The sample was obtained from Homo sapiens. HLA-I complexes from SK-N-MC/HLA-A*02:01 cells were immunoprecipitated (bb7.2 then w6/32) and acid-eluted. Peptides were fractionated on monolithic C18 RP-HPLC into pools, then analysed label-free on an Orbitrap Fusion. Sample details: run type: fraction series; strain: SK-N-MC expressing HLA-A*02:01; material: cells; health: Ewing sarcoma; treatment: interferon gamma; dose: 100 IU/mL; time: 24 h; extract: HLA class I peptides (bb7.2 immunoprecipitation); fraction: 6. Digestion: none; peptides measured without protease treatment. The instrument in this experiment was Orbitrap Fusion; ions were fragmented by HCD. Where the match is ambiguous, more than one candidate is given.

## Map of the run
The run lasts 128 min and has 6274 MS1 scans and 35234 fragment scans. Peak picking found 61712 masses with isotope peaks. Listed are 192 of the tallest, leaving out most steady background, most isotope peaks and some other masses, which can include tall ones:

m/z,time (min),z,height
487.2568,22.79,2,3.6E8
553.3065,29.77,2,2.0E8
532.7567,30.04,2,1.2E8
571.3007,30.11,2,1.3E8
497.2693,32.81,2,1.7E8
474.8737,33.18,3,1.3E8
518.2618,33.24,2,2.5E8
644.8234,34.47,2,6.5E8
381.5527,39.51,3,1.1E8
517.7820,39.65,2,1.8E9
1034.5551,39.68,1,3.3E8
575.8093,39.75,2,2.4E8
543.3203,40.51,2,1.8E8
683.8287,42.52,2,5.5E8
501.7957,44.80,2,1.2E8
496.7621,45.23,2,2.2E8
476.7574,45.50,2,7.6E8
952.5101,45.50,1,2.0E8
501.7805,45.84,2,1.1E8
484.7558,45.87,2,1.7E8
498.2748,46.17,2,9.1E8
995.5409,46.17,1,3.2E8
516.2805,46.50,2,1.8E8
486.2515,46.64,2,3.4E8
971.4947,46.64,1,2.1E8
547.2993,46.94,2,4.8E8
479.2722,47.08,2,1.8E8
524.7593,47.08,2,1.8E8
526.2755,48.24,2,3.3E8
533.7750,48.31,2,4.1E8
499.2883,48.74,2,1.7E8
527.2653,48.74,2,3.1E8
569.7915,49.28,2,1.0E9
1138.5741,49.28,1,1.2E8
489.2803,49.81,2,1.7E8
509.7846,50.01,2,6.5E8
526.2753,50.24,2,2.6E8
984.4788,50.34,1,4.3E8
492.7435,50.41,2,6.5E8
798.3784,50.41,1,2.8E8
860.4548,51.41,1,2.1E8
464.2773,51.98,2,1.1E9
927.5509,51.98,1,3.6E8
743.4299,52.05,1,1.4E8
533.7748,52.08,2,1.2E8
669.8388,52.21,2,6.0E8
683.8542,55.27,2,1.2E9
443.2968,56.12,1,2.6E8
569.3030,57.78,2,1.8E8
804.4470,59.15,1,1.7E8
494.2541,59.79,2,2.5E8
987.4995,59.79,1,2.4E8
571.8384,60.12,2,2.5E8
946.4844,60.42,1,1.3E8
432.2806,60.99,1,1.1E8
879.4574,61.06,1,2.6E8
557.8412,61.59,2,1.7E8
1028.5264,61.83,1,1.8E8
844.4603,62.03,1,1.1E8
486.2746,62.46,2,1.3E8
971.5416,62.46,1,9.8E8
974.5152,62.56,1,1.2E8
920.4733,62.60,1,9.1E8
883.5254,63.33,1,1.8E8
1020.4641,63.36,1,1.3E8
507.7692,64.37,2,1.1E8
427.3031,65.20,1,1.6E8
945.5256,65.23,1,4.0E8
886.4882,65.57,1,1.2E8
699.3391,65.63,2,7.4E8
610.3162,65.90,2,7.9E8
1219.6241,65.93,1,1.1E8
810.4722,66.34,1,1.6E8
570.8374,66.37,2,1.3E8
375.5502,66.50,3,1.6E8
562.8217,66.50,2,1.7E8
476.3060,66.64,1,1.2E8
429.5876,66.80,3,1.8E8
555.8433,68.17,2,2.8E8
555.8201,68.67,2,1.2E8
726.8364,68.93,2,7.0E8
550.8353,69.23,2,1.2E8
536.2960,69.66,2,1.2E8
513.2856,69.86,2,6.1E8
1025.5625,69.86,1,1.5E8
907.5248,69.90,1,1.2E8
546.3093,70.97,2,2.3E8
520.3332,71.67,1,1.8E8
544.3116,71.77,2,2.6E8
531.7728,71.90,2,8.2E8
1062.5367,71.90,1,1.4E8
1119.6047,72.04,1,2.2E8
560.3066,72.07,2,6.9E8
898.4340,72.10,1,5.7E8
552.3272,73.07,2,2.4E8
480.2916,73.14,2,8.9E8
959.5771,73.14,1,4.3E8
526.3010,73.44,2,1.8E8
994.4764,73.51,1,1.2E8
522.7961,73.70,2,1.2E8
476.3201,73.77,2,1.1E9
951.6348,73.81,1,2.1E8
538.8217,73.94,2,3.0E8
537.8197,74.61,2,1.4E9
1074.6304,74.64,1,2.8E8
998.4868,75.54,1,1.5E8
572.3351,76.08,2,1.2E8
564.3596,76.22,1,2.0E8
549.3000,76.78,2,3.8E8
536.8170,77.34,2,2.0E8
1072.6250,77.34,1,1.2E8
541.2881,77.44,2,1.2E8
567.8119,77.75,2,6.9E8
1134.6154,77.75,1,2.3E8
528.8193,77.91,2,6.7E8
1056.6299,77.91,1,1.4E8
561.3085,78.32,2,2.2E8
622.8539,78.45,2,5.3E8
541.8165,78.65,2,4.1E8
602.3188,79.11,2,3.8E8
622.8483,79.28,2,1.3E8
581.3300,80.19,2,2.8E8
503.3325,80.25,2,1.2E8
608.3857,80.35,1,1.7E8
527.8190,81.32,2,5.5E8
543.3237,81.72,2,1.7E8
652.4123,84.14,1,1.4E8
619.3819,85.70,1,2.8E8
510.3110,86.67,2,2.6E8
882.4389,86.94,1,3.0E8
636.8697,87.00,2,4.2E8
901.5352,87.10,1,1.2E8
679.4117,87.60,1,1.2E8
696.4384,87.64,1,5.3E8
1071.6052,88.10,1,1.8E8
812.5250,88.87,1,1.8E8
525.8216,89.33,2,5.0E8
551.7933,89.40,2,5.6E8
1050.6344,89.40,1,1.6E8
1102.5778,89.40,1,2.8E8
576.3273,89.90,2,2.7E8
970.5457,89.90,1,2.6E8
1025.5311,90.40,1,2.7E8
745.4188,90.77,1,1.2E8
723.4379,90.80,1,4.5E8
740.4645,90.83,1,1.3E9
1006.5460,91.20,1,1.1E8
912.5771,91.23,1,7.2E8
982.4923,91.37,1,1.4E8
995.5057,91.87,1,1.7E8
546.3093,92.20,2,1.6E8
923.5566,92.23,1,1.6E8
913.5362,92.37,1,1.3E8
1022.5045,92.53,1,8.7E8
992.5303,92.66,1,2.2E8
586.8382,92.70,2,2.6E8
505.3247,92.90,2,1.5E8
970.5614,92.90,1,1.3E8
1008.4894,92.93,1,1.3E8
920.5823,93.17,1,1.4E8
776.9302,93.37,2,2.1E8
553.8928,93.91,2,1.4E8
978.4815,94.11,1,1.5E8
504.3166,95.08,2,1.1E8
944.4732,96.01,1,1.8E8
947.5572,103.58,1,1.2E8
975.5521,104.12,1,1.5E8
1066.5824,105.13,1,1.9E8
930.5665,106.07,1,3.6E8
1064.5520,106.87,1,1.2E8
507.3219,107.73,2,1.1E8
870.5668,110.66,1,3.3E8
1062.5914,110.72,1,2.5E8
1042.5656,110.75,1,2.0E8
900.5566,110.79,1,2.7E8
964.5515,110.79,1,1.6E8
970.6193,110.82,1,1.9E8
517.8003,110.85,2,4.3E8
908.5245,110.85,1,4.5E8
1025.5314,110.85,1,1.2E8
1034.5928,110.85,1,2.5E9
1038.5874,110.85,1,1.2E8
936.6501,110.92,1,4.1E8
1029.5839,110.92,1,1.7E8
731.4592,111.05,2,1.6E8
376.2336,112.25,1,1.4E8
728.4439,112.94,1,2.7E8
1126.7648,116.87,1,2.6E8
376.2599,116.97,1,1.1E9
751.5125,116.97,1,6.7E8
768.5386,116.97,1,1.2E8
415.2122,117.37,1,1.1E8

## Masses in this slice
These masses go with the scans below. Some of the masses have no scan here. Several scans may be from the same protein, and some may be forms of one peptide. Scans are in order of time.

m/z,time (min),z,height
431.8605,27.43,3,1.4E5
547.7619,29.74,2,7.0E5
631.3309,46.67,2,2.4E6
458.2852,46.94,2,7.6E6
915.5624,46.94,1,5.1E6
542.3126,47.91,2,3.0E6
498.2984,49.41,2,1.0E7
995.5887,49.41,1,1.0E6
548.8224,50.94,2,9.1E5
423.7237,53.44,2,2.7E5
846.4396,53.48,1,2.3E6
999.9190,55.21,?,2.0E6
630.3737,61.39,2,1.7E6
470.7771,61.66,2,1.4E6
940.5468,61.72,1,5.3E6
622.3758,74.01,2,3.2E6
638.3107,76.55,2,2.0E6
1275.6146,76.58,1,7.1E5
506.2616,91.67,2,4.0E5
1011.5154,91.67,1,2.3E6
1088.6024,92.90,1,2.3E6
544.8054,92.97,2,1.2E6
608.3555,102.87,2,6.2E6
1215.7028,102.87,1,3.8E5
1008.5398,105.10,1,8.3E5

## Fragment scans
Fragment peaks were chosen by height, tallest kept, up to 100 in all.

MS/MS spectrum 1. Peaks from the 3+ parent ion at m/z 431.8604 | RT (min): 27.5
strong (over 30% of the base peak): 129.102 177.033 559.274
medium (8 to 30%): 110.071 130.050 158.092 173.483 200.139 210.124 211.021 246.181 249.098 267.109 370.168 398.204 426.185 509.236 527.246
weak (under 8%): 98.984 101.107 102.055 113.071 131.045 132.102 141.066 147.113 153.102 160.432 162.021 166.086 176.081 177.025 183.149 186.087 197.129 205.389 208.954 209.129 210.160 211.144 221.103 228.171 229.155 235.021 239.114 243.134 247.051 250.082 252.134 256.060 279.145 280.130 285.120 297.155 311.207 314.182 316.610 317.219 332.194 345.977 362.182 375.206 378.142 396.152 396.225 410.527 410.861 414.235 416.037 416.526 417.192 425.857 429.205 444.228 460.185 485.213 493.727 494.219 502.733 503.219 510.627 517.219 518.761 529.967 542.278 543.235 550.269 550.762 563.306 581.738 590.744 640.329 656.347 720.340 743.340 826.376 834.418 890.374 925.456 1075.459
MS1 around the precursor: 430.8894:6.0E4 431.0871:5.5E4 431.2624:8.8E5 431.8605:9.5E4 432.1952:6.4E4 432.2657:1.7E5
Marked peaks: no ion series assigned
Candidates, best first: not identified

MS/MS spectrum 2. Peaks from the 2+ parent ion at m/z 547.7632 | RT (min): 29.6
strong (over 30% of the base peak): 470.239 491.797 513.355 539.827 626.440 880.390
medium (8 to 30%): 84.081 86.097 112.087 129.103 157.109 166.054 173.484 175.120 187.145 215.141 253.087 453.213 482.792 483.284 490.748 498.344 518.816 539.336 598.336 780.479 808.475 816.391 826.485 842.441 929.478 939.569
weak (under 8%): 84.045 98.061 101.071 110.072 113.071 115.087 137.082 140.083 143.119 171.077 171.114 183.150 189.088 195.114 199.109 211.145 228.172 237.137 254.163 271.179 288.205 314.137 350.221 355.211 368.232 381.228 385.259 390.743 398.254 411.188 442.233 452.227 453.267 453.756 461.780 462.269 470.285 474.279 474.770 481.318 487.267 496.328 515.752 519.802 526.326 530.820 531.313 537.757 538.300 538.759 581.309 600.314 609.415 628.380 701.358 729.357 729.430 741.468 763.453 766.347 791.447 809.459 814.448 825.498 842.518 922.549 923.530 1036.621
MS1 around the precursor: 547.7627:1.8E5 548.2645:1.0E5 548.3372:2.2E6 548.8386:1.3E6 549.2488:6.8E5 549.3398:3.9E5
Marked peaks:
m/z 880.390: y(7)
m/z 187.145: a(2)
m/z 112.087: imm(R-NH3)
m/z 166.054: y(1)
m/z 253.087: y(2)
m/z 816.391: y(7)-CH4SO
m/z 842.441: b(7)
m/z 86.097: imm(L/I)
m/z 929.478: b(8)
m/z 215.141: b(2)
m/z 814.448: a(7)
m/z 729.357: b(6)
m/z 189.088: y(2)-CH4SO
m/z 538.759: p-H2O++
m/z 600.314: b(5)
m/z 766.347: y(6)
m/z 84.045: imm(E-H2O)
m/z 701.358: a(6)
Candidates, best first: {"TLNDREISM(+15.99)": "probable, 90%"}
Likely co-fragmented peptide: RPTDKPLRL, charge 2, m/z 548.34; its peaks: b(2) 254.163, y(2) 288.205, b(3) 355.211, b(4) 470.239, y(4) 498.344, b(5) 598.336, y(5) 626.440, y(6) 741.468, b(7) 808.475, y(7) 842.518, y(8) 939.569

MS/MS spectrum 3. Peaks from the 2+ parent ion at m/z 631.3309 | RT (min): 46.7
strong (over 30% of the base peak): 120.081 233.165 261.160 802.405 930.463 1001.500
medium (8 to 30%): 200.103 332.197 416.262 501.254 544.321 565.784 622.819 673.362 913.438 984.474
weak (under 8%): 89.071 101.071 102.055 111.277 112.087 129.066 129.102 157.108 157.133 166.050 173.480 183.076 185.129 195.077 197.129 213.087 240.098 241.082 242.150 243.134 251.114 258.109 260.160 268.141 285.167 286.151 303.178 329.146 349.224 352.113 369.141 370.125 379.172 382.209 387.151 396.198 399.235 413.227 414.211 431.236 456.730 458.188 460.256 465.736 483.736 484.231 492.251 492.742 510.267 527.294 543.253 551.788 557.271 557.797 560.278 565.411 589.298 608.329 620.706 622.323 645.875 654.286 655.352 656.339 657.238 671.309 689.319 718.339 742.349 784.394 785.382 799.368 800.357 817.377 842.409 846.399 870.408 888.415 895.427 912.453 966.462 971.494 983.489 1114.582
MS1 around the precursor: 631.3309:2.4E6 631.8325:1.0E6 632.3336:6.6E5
Marked peaks:
m/z 1001.500: y(8)
m/z 233.165: a(2)
m/z 120.081: imm(F)
m/z 802.405: y(6)
m/z 930.463: y(7)
m/z 261.160: b(2)
m/z 673.362: y(5)
m/z 544.321: y(4)
m/z 565.784: b(9)++
m/z 622.819: p-NH3++
m/z 913.438: y(7)-NH3
m/z 416.262: y(3)
m/z 200.103: internal AQ
m/z 332.197: b(3)
m/z 501.254: y(8)++
m/z 622.323: p-H2O++
m/z 101.071: imm(Q)
m/z 1114.582: y(9)
m/z 912.453: y(7)-H2O
m/z 240.098: internal QE-H2O
m/z 242.150: y(2)-H2O
m/z 785.382: y(6)-NH3
m/z 527.294: y(4)-NH3
m/z 399.235: y(3)-NH3
m/z 460.256: b(4)
m/z 260.160: y(2)
m/z 329.146: internal AQE
m/z 456.730: y(7)-H2O++
m/z 258.109: internal QE
m/z 243.134: y(2)-NH3
m/z 784.394: y(6)-H2O
m/z 465.736: y(7)++
m/z 655.352: y(5)-H2O
m/z 846.399: b(7)
m/z 589.298: b(5)
m/z 414.211: internal EQR
m/z 369.141: internal QEE-H2O
m/z 285.167: internal QR
m/z 656.339: y(5)-NH3
m/z 387.151: internal QEE
m/z 458.188: internal AQEE
m/z 185.129: internal LA
m/z 983.489: y(8)-H2O
m/z 157.133: internal LA-CO
m/z 718.339: b(6)
m/z 543.253: internal EEQR
m/z 112.087: imm(R-NH3)
m/z 396.198: internal EQR-H2O
m/z 102.055: imm(E)
m/z 492.251: y(8)-H2O++
m/z 557.797: y(9)++
m/z 413.227: internal QRQ
m/z 557.271: b(9)-NH3++
Candidates, best first: {"FLAQEEQRQL": "confident, 99%"}

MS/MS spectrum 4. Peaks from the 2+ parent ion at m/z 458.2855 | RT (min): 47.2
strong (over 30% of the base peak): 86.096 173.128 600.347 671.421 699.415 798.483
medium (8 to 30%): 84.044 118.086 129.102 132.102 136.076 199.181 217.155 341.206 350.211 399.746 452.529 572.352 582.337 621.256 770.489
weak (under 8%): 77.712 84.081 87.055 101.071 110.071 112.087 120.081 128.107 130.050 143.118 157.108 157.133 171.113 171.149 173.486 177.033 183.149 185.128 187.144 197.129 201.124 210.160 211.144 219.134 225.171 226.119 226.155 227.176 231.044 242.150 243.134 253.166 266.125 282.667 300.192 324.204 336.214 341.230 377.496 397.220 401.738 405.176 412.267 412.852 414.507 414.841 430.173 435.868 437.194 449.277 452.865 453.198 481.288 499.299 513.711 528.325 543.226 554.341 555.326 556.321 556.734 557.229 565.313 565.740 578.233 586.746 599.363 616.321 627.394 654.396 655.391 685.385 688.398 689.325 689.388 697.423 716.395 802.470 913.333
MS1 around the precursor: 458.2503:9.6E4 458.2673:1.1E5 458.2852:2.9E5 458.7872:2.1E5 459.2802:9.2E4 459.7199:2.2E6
Marked peaks:
m/z 699.415: b(7)
m/z 86.096: imm(L/I)
m/z 671.421: a(7)
m/z 600.347: b(6)
m/z 173.128: internal TV-CO
m/z 798.483: b(8)
m/z 399.746: b(8)++
m/z 217.155: y(2)
m/z 582.337: b(6)-H2O
m/z 118.086: y(1)
m/z 350.211: b(7)++
m/z 572.352: a(6)
m/z 770.489: a(8)
m/z 341.206: b(7)-H2O++
m/z 201.124: internal TV
m/z 449.277: p-H2O++
m/z 481.288: b(5)-H2O
m/z 412.267: b(4)
m/z 112.087: imm(R-NH3)
m/z 499.299: b(5)
m/z 341.230: b(3)
m/z 253.166: b(2)-NH3
m/z 157.133: internal LA-CO
m/z 300.192: internal TVV
m/z 324.204: b(3)-NH3
m/z 185.128: internal LA
Candidates, best first: {"RLAASTVVV": "confident, 99%"}

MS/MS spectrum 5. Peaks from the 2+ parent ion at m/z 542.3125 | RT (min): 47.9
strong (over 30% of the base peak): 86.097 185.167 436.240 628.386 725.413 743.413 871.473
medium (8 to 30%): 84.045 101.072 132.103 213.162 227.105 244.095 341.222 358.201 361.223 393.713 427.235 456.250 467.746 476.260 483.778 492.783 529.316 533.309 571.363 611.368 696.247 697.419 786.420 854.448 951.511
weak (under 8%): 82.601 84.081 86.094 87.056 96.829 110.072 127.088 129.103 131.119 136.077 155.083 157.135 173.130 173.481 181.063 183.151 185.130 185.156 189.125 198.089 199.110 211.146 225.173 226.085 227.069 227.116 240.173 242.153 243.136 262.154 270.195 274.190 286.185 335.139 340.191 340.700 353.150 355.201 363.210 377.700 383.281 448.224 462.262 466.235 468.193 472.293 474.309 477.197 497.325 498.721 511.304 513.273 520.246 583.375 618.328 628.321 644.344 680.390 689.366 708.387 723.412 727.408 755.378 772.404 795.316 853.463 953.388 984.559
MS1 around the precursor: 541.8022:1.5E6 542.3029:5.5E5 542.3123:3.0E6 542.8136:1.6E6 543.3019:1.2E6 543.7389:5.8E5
Marked peaks:
m/z 628.386: y(6)
m/z 871.473: y(8)
m/z 743.413: y(7)
m/z 86.097: imm(L/I)
m/z 185.167: a(2)
m/z 436.240: y(8)++
m/z 361.223: y(3)
m/z 427.235: y(8)-H2O++
m/z 213.162: b(2)
m/z 101.072: imm(Q)
m/z 571.363: y(5)
m/z 854.448: y(8)-NH3
m/z 84.045: imm(Q-NH3)
m/z 533.309: p-H2O++
m/z 341.222: b(3)
m/z 244.095: internal QD
m/z 492.783: y(9)++
m/z 483.778: b(9)++
m/z 456.250: b(4)
m/z 242.153: internal LQ
m/z 155.083: internal GP
m/z 984.559: y(9)
m/z 183.151: internal PI-CO
m/z 474.309: y(4)
m/z 853.463: y(8)-H2O
m/z 274.190: y(2)
m/z 513.273: b(5)
m/z 355.201: internal GPIS
m/z 127.088: internal GP-CO
m/z 723.412: b(7)
m/z 286.185: y(5)++
m/z 211.146: internal PI
Candidates, best first: {"VLQDGPISRV": "confident, 99%"}

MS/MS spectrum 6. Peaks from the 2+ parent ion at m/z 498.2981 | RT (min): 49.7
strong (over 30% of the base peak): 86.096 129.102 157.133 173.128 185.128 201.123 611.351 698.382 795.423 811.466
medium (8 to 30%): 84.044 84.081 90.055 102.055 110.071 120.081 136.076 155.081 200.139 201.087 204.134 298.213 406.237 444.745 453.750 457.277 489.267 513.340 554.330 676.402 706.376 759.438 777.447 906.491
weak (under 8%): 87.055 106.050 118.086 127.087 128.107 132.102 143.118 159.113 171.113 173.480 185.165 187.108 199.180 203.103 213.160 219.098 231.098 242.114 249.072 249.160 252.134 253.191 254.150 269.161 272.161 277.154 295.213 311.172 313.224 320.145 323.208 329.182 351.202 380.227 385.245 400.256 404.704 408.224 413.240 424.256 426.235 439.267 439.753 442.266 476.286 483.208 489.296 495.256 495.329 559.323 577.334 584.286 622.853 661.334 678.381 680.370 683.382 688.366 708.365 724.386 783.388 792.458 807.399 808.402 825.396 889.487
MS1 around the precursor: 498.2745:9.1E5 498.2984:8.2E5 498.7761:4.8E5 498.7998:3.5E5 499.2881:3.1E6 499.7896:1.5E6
Marked peaks:
m/z 86.096: imm(L/I)
m/z 698.382: y(8)
m/z 157.133: a(2)
m/z 185.128: b(2)
m/z 811.466: y(9)
m/z 129.102: y(1)-H2O
m/z 611.351: y(7)
m/z 554.330: y(6)
m/z 84.081: imm(K-NH3)
m/z 406.237: y(9)++
m/z 298.213: b(3)
m/z 457.277: y(5)
m/z 204.134: y(2)
m/z 385.245: b(4)
m/z 442.266: b(5)
m/z 489.296: p-H2O++
m/z 792.458: b(9)
m/z 311.172: internal PGVG
m/z 187.108: y(2)-NH3
m/z 680.370: y(8)-H2O
m/z 408.224: internal PPGVG
m/z 254.150: internal PGV
m/z 252.134: internal GPP
m/z 351.202: internal PPGV
m/z 424.256: b(5)-H2O
m/z 242.114: internal SGP
Candidates, best first: {"ALLSGPPGVGK": "confident, 99%"}
Likely co-fragmented peptide: SLAKIYTEA, charge 2, m/z 498.27; its peaks: y(1) 90.055, b(2) 201.123, y(2) 219.098, b(3) 272.161, y(3) 320.145, b(4) 400.256, y(4) 483.208, b(5) 513.340, b(6) 676.402, y(6) 724.386, b(7) 777.447, y(7) 795.423, b(8) 906.491

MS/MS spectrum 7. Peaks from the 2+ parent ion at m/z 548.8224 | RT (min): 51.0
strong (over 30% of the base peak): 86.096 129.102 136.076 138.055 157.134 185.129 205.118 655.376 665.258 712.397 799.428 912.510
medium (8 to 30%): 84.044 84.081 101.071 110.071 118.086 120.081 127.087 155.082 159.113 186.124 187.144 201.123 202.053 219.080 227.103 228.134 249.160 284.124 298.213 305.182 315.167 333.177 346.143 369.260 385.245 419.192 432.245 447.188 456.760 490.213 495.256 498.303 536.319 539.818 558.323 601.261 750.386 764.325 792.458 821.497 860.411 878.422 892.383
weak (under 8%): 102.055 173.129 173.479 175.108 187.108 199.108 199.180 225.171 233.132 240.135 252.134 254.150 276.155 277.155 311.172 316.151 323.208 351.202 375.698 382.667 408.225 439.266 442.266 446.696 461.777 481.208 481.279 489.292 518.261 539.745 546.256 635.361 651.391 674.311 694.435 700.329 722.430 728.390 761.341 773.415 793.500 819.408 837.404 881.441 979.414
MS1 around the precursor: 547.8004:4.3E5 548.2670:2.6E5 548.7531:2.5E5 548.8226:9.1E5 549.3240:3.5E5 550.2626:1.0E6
Relative to scan 6, this peptide measures about 101.05 Da heavier. Recurring here: scan 6's b(2), b(3), b(4), b(5) and b(9). Shifted by that mass: that scan's y(2) to 305.182 (y(3) here), y(5) to 558.323 (y(6) here), y(6) to 655.376 (y(7) here), y(7) to 712.397 (y(8) here), y(8) to 799.428 (y(9) here).
Marked peaks:
m/z 86.096: imm(L/I)
m/z 799.428: y(9)
m/z 157.134: a(2)
m/z 185.129: b(2)
m/z 655.376: y(7)
m/z 912.510: y(10)
m/z 712.397: y(8)
m/z 456.760: y(10)++
m/z 558.323: y(6)
m/z 305.182: y(3)
m/z 298.213: b(3)
m/z 84.081: imm(K-NH3)
m/z 539.818: p-H2O++
m/z 385.245: b(4)
m/z 536.319: internal PPGVGK
m/z 792.458: b(9)
m/z 439.266: internal PGVGK
m/z 311.172: internal PGVG
m/z 408.225: internal PPGVG
m/z 351.202: internal PPGV
m/z 442.266: b(5)
m/z 489.292: b(11)++
m/z 252.134: internal GPP
m/z 254.150: internal PGV
m/z 102.055: y(1)-H2O
Candidates, best first: {"ALLSGPPGVGKT": "confident, 99%"}

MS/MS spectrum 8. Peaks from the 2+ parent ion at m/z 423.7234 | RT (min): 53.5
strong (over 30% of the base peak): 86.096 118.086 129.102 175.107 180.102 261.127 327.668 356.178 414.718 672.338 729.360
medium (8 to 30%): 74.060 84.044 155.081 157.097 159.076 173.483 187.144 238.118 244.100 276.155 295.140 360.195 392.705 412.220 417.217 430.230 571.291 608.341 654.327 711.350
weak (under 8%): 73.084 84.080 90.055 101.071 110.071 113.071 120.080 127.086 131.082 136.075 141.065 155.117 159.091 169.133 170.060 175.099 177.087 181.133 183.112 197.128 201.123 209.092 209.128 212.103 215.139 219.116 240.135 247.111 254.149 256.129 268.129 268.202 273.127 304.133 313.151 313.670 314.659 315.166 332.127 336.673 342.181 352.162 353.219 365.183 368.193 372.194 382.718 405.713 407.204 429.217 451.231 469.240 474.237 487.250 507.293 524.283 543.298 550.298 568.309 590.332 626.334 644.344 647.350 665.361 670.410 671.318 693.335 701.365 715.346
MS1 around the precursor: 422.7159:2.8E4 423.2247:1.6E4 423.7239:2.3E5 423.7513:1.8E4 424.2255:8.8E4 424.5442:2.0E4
Marked peaks:
m/z 175.107: y(2)
m/z 414.718: p-H2O++
m/z 86.096: imm(L/I)
m/z 118.086: y(1)
m/z 672.338: b(7)
m/z 729.360: b(8)
m/z 261.127: b(2)
m/z 417.217: b(4)
m/z 654.327: b(7)-H2O
m/z 711.350: b(8)-H2O
m/z 74.060: imm(T)
m/z 571.291: b(6)
m/z 412.220: y(5)-H2O
m/z 360.195: b(3)
m/z 155.081: internal GP
m/z 159.076: internal GT
m/z 157.097: y(2)-H2O
m/z 608.341: b(7)-CH4SO
m/z 238.118: internal PGT-H2O
m/z 276.155: y(3)
m/z 430.230: y(5)
m/z 304.133: internal M(+15.99)VG
m/z 127.086: internal GP-CO
m/z 469.240: y(6)-H2O
m/z 487.250: y(6)
m/z 313.151: internal GPGT
m/z 219.116: internal M(+15.99)V-CO
m/z 212.103: internal GPG
m/z 256.129: internal PGT
m/z 568.309: y(7)-H2O
m/z 644.344: a(7)
m/z 507.293: b(6)-CH4SO
m/z 197.128: b(2)-CH4SO
m/z 342.181: b(3)-H2O
m/z 247.111: internal M(+15.99)V
m/z 141.065: internal GT-H2O
m/z 315.166: y(4)-H2O
m/z 131.082: internal GT-CO
m/z 701.365: a(8)
m/z 665.361: b(8)-CH4SO
m/z 254.149: internal VGP
m/z 353.219: b(4)-CH4SO
m/z 543.298: a(6)
m/z 715.346: y(8)-H2O
Candidates, best first: {"IM(+15.99)VGPGTGV": "confident, 99%"}

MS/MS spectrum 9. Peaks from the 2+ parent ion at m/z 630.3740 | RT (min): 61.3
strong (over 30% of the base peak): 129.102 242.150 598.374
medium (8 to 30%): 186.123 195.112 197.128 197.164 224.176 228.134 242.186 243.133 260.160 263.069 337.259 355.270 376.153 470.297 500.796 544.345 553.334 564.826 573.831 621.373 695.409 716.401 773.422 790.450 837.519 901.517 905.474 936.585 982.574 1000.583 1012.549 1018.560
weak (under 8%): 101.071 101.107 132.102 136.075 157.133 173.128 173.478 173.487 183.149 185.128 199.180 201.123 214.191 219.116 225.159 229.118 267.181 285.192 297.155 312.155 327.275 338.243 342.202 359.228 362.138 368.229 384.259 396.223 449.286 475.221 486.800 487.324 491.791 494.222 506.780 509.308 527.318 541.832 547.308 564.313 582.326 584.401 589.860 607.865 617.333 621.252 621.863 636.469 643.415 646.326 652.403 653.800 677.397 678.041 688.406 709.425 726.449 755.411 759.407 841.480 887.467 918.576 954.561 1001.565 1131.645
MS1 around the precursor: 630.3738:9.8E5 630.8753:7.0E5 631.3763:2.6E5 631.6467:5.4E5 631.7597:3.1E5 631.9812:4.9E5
Marked peaks:
m/z 242.150: y(2)-H2O
m/z 598.374: p-CH4SO++
m/z 243.133: y(2)-NH3
m/z 470.297: b(4)
m/z 790.450: y(7)
m/z 901.517: b(8)
m/z 1000.583: b(9)
m/z 1018.560: y(9)
m/z 564.826: b(10)++
m/z 905.474: y(8)
m/z 773.422: b(7)
m/z 260.160: y(2)
m/z 716.401: b(6)
m/z 544.345: y(5)
m/z 936.585: b(9)-CH4SO
m/z 982.574: b(9)-H2O
m/z 355.270: b(3)
m/z 621.373: p-H2O++
m/z 837.519: b(8)-CH4SO
m/z 242.186: b(2)
m/z 500.796: b(9)++
m/z 376.153: internal LDM(+15.99)
m/z 224.176: b(2)-H2O
m/z 337.259: b(3)-H2O
m/z 553.334: b(5)-CH4SO
m/z 285.192: internal VGK
m/z 621.863: p-NH3++
m/z 342.202: y(3)-NH3
m/z 954.561: y(9)-CH4SO
m/z 643.415: y(6)
m/z 491.791: b(9)-H2O++
m/z 487.324: y(4)
m/z 1131.645: y(10)
m/z 709.425: b(7)-CH4SO
m/z 726.449: y(7)-CH4SO
m/z 652.403: b(6)-CH4SO
m/z 688.406: a(6)
m/z 101.107: a(1)
m/z 101.071: imm(Q)
m/z 841.480: y(8)-CH4SO
m/z 527.318: y(5)-NH3
m/z 327.275: a(3)
m/z 214.191: a(2)
m/z 359.228: y(3)
m/z 617.333: b(5)
m/z 362.138: internal DM(+15.99)V
m/z 384.259: internal VGKV
m/z 132.102: y(1)
m/z 225.159: b(2)-NH3
m/z 475.221: internal LDM(+15.99)V
m/z 887.467: y(8)-H2O
m/z 755.411: b(7)-H2O
m/z 338.243: b(3)-NH3
Candidates, best first: {"KLLDM(+15.99)VGKVQI": "confident, 99%"}

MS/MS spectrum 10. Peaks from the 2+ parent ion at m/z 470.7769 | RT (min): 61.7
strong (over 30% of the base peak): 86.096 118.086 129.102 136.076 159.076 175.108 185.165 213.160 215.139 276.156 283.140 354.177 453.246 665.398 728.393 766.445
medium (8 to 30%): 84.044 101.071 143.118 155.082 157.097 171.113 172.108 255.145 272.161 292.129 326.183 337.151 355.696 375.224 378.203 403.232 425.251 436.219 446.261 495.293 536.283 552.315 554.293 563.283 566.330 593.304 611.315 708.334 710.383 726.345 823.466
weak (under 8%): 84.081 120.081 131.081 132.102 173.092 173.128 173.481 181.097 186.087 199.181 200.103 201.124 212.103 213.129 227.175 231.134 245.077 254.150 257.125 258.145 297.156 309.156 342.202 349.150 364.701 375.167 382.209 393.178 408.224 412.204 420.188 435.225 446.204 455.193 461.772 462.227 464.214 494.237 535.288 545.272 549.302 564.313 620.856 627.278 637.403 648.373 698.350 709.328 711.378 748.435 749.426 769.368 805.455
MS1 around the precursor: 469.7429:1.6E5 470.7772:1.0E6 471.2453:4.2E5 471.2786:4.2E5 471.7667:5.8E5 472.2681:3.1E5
Marked peaks:
m/z 175.108: y(2)
m/z 276.156: y(3)
m/z 283.140: internal PGQ
m/z 86.096: imm(L/I)
m/z 185.165: a(2)
m/z 728.393: y(8)
m/z 665.398: b(7)
m/z 354.177: internal PGQA
m/z 118.086: y(1)
m/z 213.160: b(2)
m/z 453.246: internal PGQAV
m/z 766.445: b(8)
m/z 159.076: internal TG
m/z 823.466: b(9)
m/z 566.330: b(6)
m/z 554.293: internal PGQAVT
m/z 101.071: imm(Q)
m/z 143.118: internal AV-CO
m/z 446.261: y(5)
m/z 495.293: b(5)
m/z 375.224: y(4)
m/z 172.108: internal QA-CO
m/z 171.113: internal AV
m/z 155.082: internal PG
m/z 84.044: imm(Q-NH3)
m/z 272.161: internal AVT
m/z 710.383: y(8)-H2O
m/z 157.097: y(2)-H2O
m/z 748.435: b(8)-H2O
m/z 131.081: internal TG-CO
m/z 201.124: internal VT
m/z 173.128: internal VT-CO
m/z 461.772: p-H2O++
m/z 258.145: y(3)-H2O
m/z 637.403: a(7)
m/z 257.125: internal GQA
m/z 749.426: b(8)-NH3
m/z 186.087: internal GQ
m/z 805.455: b(9)-H2O
m/z 648.373: b(7)-NH3
m/z 549.302: b(6)-NH3
m/z 200.103: internal QA
m/z 254.150: internal AVT-H2O
Candidates, best first: {"VLPGQAVTGV": "confident, 99%"}

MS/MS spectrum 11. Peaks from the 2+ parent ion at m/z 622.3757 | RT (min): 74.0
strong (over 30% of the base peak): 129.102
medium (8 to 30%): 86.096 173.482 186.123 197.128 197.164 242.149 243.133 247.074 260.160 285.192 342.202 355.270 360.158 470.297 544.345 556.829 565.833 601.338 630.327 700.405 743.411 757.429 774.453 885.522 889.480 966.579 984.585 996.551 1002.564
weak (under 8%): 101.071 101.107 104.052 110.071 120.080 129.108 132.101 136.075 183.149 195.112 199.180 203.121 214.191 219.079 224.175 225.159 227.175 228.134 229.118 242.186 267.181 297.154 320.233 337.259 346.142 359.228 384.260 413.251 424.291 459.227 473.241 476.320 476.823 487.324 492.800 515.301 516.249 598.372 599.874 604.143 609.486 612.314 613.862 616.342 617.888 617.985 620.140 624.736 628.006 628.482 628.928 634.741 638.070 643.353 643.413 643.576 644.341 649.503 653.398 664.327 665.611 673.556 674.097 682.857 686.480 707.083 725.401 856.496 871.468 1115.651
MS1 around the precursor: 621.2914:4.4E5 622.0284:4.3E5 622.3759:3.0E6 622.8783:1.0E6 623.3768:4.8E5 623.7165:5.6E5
Compared with scan 9, this peptide measures about 16.00 Da lighter. Recurring here: that scan's b(3), b(4), y(1), y(2), y(3), y(4), y(5) and y(6). Moved by the same mass: scan 9's b(5) to 601.338, b(6) to 700.405, b(7) to 757.429, b(8) to 885.522, b(9) to 984.585.
Marked peaks:
m/z 242.149: y(2)-H2O
m/z 1002.564: y(9)
m/z 86.096: imm(L/I)
m/z 243.133: y(2)-NH3
m/z 774.453: y(7)
m/z 984.585: b(9)
m/z 544.345: y(5)
m/z 700.405: b(6)
m/z 889.480: y(8)
m/z 885.522: b(8)
m/z 342.202: y(3)-NH3
m/z 470.297: b(4)
m/z 355.270: b(3)
m/z 285.192: internal VGK
m/z 260.160: y(2)
m/z 601.338: b(5)
m/z 556.829: b(10)++
m/z 360.158: internal LDM
m/z 757.429: b(7)
m/z 966.579: b(9)-H2O
m/z 643.413: y(6)
m/z 337.259: b(3)-H2O
m/z 1115.651: y(10)
m/z 613.862: p-NH3++
m/z 459.227: internal LDMV
m/z 242.186: b(2)
m/z 104.052: imm(M)
m/z 224.175: b(2)-H2O
m/z 101.107: a(1)
m/z 384.260: internal VGKV
m/z 492.800: b(9)++
m/z 871.468: y(8)-H2O
m/z 214.191: a(2)
m/z 346.142: internal DMV
m/z 132.101: y(1)
m/z 487.324: y(4)
m/z 225.159: b(2)-NH3
m/z 413.251: internal GKVQ
m/z 359.228: y(3)
m/z 101.071: imm(Q)
m/z 473.241: internal LLDM
Candidates, best first: {"KLLDMVGKVQI": "confident, 99%"}

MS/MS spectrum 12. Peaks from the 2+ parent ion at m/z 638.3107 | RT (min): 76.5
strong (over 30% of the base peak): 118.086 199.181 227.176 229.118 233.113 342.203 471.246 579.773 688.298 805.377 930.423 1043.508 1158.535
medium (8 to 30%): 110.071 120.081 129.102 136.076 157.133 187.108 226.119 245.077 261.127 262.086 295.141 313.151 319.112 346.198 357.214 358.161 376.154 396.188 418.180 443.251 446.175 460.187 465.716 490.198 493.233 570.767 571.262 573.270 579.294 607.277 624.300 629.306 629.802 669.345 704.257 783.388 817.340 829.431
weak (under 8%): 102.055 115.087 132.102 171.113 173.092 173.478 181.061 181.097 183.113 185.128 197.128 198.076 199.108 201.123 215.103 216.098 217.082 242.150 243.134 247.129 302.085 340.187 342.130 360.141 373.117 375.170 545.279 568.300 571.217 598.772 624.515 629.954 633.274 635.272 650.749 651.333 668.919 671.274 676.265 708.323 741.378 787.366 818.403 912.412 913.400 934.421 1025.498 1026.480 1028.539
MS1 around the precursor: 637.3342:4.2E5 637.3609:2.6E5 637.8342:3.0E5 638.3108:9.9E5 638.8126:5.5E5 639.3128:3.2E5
Marked peaks:
m/z 805.377: y(7)
m/z 471.246: b(4)
m/z 233.113: y(2)
m/z 688.298: internal PTNM(+15.99)LD
m/z 1043.508: b(9)
m/z 1158.535: b(10)
m/z 199.181: a(2)
m/z 930.423: b(8)
m/z 118.086: y(1)
m/z 342.203: b(3)
m/z 227.176: b(2)
m/z 229.118: internal LD
m/z 783.388: b(7)
m/z 460.187: internal PTNM(+15.99)
m/z 245.077: internal DE
m/z 607.277: y(5)
m/z 629.802: p-NH3++
m/z 629.306: p-H2O++
m/z 669.345: b(6)
m/z 262.086: internal NM(+15.99)
m/z 313.151: internal PTN
m/z 443.251: a(4)
m/z 573.270: internal PTNM(+15.99)L
m/z 493.233: y(4)
m/z 358.161: internal LDE
m/z 346.198: y(3)
m/z 376.154: internal M(+15.99)LD
m/z 295.141: internal PTN-H2O
m/z 261.127: internal M(+15.99)L
m/z 490.198: internal NM(+15.99)LD
m/z 181.097: internal PT-H2O
m/z 215.103: y(2)-H2O
m/z 201.123: internal LD-CO
m/z 934.421: y(8)
m/z 199.108: internal PT
m/z 912.412: b(8)-H2O
m/z 1026.480: b(9)-NH3
m/z 1025.498: b(9)-H2O
m/z 102.055: imm(E)
m/z 913.400: b(8)-NH3
m/z 741.378: y(7)-CH4SO
m/z 708.323: y(6)
m/z 171.113: internal PT-CO
m/z 787.366: y(7)-H2O
m/z 342.130: internal DEP
m/z 651.333: b(6)-H2O
m/z 568.300: b(5)
m/z 375.170: internal NM(+15.99)L
m/z 216.098: internal TN
m/z 217.082: internal DE-CO
Candidates, best first: {"LLDEPTNM(+15.99)LDV": "confident, 99%"}

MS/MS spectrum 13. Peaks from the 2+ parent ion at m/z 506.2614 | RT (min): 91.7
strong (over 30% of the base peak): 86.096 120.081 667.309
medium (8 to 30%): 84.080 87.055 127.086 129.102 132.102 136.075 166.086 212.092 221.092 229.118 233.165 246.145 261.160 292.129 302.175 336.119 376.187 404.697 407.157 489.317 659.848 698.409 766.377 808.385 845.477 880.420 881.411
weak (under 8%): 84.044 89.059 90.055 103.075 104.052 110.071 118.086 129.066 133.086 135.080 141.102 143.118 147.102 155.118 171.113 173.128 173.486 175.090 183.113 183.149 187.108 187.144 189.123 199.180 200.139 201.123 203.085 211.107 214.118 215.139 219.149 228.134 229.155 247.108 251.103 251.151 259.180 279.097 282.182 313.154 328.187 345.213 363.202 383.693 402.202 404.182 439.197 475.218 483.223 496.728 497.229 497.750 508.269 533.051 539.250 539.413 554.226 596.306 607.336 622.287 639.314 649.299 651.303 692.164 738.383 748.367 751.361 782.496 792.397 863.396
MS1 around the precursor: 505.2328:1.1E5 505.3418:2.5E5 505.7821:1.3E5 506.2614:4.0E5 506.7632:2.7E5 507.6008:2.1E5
Marked peaks:
m/z 120.081: imm(F)
m/z 86.096: imm(L/I)
m/z 667.309: b(6)
m/z 132.102: y(1)
m/z 246.145: y(2)
m/z 766.377: b(7)
m/z 880.420: b(8)
m/z 233.165: a(2)
m/z 136.075: imm(Y)
m/z 229.118: y(2)-NH3
m/z 336.119: internal DYG
m/z 87.055: imm(N)
m/z 376.187: b(3)
m/z 261.160: b(2)
m/z 221.092: internal YG
m/z 407.157: internal DYGA
m/z 292.129: internal YGA
m/z 228.134: y(2)-H2O
m/z 251.103: internal DY-CO
m/z 143.118: internal AV-CO
m/z 279.097: internal DY
m/z 214.118: internal VN
m/z 328.187: y(3)-NH3
m/z 345.213: y(3)
m/z 497.750: p-NH3++
m/z 171.113: internal AV
m/z 738.383: a(7)
m/z 639.314: a(6)
m/z 649.299: b(6)-H2O
m/z 751.361: y(7)
m/z 863.396: b(8)-NH3
m/z 539.250: b(4)
m/z 129.066: internal GA
m/z 748.367: b(7)-H2O
Candidates, best first: {"FLDYGAVNL": "confident, 98%"}

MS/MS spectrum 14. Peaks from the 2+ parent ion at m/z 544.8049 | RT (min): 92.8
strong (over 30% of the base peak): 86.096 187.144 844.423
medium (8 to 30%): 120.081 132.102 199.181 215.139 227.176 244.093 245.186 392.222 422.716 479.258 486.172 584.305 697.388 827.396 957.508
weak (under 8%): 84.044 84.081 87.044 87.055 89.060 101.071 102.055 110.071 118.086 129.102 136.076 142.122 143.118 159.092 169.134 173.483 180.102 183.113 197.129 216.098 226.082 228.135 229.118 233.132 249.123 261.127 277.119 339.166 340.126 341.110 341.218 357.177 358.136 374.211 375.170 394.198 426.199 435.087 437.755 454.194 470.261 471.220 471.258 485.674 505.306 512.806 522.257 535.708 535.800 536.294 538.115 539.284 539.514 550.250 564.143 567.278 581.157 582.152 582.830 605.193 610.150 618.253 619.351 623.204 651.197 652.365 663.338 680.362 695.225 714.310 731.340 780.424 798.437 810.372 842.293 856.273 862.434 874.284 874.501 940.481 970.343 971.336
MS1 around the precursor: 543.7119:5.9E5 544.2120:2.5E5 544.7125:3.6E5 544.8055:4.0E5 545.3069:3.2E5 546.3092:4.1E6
Marked peaks:
m/z 86.096: imm(L/I)
m/z 844.423: b(7)
m/z 245.186: y(2)
m/z 957.508: b(8)
m/z 132.102: y(1)
m/z 697.388: b(6)
m/z 199.181: a(2)
m/z 392.222: y(3)
m/z 584.305: b(5)
m/z 827.396: b(7)-NH3
m/z 244.093: internal NE
m/z 227.176: b(2)
m/z 680.362: b(6)-NH3
m/z 358.136: internal NEN
m/z 233.132: internal IM(+15.99)-CO
m/z 940.481: b(8)-NH3
m/z 84.044: imm(E-H2O)
m/z 261.127: internal IM(+15.99)
m/z 471.220: internal LNEN
m/z 536.294: p-NH3++
m/z 567.278: b(5)-NH3
m/z 798.437: y(7)-CH4SO
m/z 470.261: b(4)
m/z 862.434: y(7)
m/z 535.800: p-H2O++
m/z 102.055: imm(E)
m/z 341.218: b(3)
m/z 228.135: internal LN
m/z 512.806: p-CH4SO++
m/z 505.306: y(4)
m/z 87.055: imm(N)
m/z 374.211: y(3)-H2O
m/z 339.166: internal LNE-H2O
m/z 375.170: internal NIM(+15.99)
m/z 226.082: internal NE-H2O
m/z 619.351: y(5)
m/z 216.098: internal NE-CO
m/z 357.177: internal LNE
m/z 780.424: b(7)-CH4SO
m/z 340.126: internal NEN-H2O
Candidates, best first: {"LLNENIM(+15.99)LL": "confident, 99%"}

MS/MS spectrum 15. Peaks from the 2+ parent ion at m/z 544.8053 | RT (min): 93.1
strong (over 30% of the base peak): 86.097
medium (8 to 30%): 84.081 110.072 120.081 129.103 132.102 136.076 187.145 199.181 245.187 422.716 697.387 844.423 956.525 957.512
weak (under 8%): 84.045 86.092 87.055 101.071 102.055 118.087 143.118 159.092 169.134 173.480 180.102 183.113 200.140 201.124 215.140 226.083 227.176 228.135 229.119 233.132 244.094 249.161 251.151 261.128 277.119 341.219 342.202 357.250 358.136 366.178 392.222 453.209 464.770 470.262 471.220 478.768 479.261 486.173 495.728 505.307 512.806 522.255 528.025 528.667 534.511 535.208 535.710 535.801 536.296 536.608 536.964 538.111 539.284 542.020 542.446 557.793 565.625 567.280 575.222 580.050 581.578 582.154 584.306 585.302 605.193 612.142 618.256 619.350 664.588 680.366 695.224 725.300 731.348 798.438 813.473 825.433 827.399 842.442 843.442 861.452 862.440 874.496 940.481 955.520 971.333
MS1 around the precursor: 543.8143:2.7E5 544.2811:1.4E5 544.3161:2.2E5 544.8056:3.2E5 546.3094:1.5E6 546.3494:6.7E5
The same precursor as scan 14 and at about the same time. Shared peaks include scan 14's b(7), b(8), y(1), y(2), y(3), y(4), y(5) and y(7).
Marked peaks:
m/z 86.097: imm(L/I)
m/z 844.423: b(7)
m/z 132.102: y(1)
m/z 957.512: b(8)
m/z 245.187: y(2)
m/z 199.181: a(2)
m/z 697.387: b(6)
m/z 584.306: b(5)
m/z 227.176: b(2)
m/z 392.222: y(3)
m/z 84.045: imm(E-H2O)
m/z 827.399: b(7)-NH3
m/z 680.366: b(6)-NH3
m/z 244.094: internal NE
m/z 940.481: b(8)-NH3
m/z 358.136: internal NEN
m/z 261.128: internal IM(+15.99)
m/z 471.220: internal LNEN
m/z 102.055: imm(E)
m/z 536.296: p-NH3++
m/z 862.440: y(7)
m/z 798.438: y(7)-CH4SO
m/z 233.132: internal IM(+15.99)-CO
m/z 470.262: b(4)
m/z 341.219: b(3)
m/z 567.280: b(5)-NH3
m/z 619.350: y(5)
m/z 200.140: internal LN-CO
m/z 87.055: imm(N)
m/z 505.307: y(4)
m/z 228.135: internal LN
m/z 512.806: p-CH4SO++
m/z 226.083: internal NE-H2O
m/z 535.801: p-H2O++
Candidates, best first: {"LLNENIM(+15.99)LL": "confident, 99%"}

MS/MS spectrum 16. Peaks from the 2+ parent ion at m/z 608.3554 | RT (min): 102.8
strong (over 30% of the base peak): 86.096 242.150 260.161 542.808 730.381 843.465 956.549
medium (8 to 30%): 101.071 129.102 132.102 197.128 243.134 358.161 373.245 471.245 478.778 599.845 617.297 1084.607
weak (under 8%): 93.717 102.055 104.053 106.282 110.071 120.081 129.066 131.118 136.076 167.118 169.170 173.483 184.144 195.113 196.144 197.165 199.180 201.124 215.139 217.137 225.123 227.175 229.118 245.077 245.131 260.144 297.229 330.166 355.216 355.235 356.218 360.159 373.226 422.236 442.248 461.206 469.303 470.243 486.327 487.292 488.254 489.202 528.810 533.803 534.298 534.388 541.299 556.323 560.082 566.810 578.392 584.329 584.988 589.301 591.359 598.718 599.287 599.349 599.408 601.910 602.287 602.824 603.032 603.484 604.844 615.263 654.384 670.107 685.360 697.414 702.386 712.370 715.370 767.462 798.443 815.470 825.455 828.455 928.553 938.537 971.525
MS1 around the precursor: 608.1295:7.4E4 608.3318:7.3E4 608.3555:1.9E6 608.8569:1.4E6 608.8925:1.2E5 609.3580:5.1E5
Marked peaks:
m/z 843.465: b(7)
m/z 956.549: b(8)
m/z 242.150: y(2)-H2O
m/z 86.096: imm(L/I)
m/z 730.381: b(6)
m/z 542.808: b(9)++
m/z 260.161: y(2)
m/z 243.134: y(2)-NH3
m/z 478.778: b(8)++
m/z 1084.607: b(9)
m/z 132.102: y(1)
m/z 617.297: b(5)
m/z 358.161: internal LDE
m/z 101.071: imm(Q)
m/z 599.845: p-NH3++
m/z 471.245: internal LDEI
m/z 373.245: y(3)
m/z 488.254: b(4)
m/z 702.386: a(6)
m/z 356.218: y(3)-NH3
m/z 599.349: p-H2O++
m/z 815.470: a(7)
m/z 373.226: b(3)
m/z 712.370: b(6)-H2O
m/z 486.327: y(4)
m/z 422.236: b(7)++
m/z 489.202: internal MLDE
m/z 245.077: internal DE
m/z 227.175: internal IL
m/z 825.455: b(7)-H2O
m/z 599.287: b(5)-H2O
m/z 199.180: internal IL-CO
m/z 938.537: b(8)-H2O
m/z 229.118: internal LD
m/z 928.553: a(8)
m/z 355.235: y(3)-H2O
m/z 360.159: internal MLD
m/z 599.408: y(5)
m/z 355.216: b(3)-H2O
m/z 217.137: internal ML-CO
m/z 469.303: y(4)-NH3
m/z 533.803: b(9)-H2O++
m/z 201.124: internal LD-CO
m/z 260.144: b(2)
m/z 470.243: b(4)-H2O
m/z 589.301: a(5)
m/z 104.053: imm(M)
m/z 102.055: imm(E)
m/z 245.131: internal ML
m/z 534.298: b(9)-NH3++
Candidates, best first: {"KMLDEILLQL": "confident, 99%"}

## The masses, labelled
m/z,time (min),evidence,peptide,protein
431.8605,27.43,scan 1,unknown,-
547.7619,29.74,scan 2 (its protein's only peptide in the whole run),TLNDREISM(+15.99),RASA1 (rests on one peptide)
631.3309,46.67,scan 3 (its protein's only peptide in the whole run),FLAQEEQRQL,TRIM58 (rests on one peptide)
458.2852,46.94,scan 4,RLAASTVVV,NEIL3
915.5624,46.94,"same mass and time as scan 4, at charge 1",RLAASTVVV,NEIL3
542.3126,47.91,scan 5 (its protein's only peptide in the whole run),VLQDGPISRV,KPTN (rests on one peptide)
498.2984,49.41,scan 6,ALLSGPPGVGK,RFC1
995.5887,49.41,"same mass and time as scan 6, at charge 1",ALLSGPPGVGK,RFC1
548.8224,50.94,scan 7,ALLSGPPGVGKT,RFC1
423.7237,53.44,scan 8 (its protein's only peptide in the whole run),IM(+15.99)VGPGTGV,NDOR1 (or a close relative) (rests on one peptide)
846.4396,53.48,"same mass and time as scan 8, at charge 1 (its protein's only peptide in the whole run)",IM(+15.99)VGPGTGV,NDOR1 (or a close relative) (rests on one peptide)
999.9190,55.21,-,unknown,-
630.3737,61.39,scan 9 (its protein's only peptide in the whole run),KLLDM(+15.99)VGKVQI,RHEB (rests on one peptide)
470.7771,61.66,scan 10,VLPGQAVTGV,NEIL3
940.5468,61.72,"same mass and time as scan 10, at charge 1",VLPGQAVTGV,NEIL3
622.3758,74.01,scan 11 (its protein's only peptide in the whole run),KLLDMVGKVQI,RHEB (rests on one peptide)
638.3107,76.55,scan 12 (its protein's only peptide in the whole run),LLDEPTNM(+15.99)LDV,ABCF3 (rests on one peptide)
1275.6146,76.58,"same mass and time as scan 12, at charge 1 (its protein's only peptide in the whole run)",LLDEPTNM(+15.99)LDV,ABCF3 (rests on one peptide)
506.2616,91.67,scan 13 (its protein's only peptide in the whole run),FLDYGAVNL,PAQR5 (rests on one peptide)
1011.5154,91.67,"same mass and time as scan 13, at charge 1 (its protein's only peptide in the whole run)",FLDYGAVNL,PAQR5 (rests on one peptide)
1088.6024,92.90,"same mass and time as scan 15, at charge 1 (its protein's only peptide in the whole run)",LLNENIM(+15.99)LL,PSMD12 (rests on one peptide)
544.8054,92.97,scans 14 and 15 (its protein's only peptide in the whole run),LLNENIM(+15.99)LL,PSMD12 (rests on one peptide)
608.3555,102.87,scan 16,KMLDEILLQL,POLD2
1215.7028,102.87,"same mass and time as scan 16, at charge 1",KMLDEILLQL,POLD2
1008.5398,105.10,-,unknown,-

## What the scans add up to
- Scans 4 and 10: 2 peptides of Endonuclease 8-like 3 (NEIL3, Q8TAT5). These scans cover residues 18-27 and 41-49 of its 605 residues.
- Scans 6 and 7: 2 peptides of Replication factor C subunit 1 (RFC1, P35251). These scans cover residues 647-658 of its 1148 residues.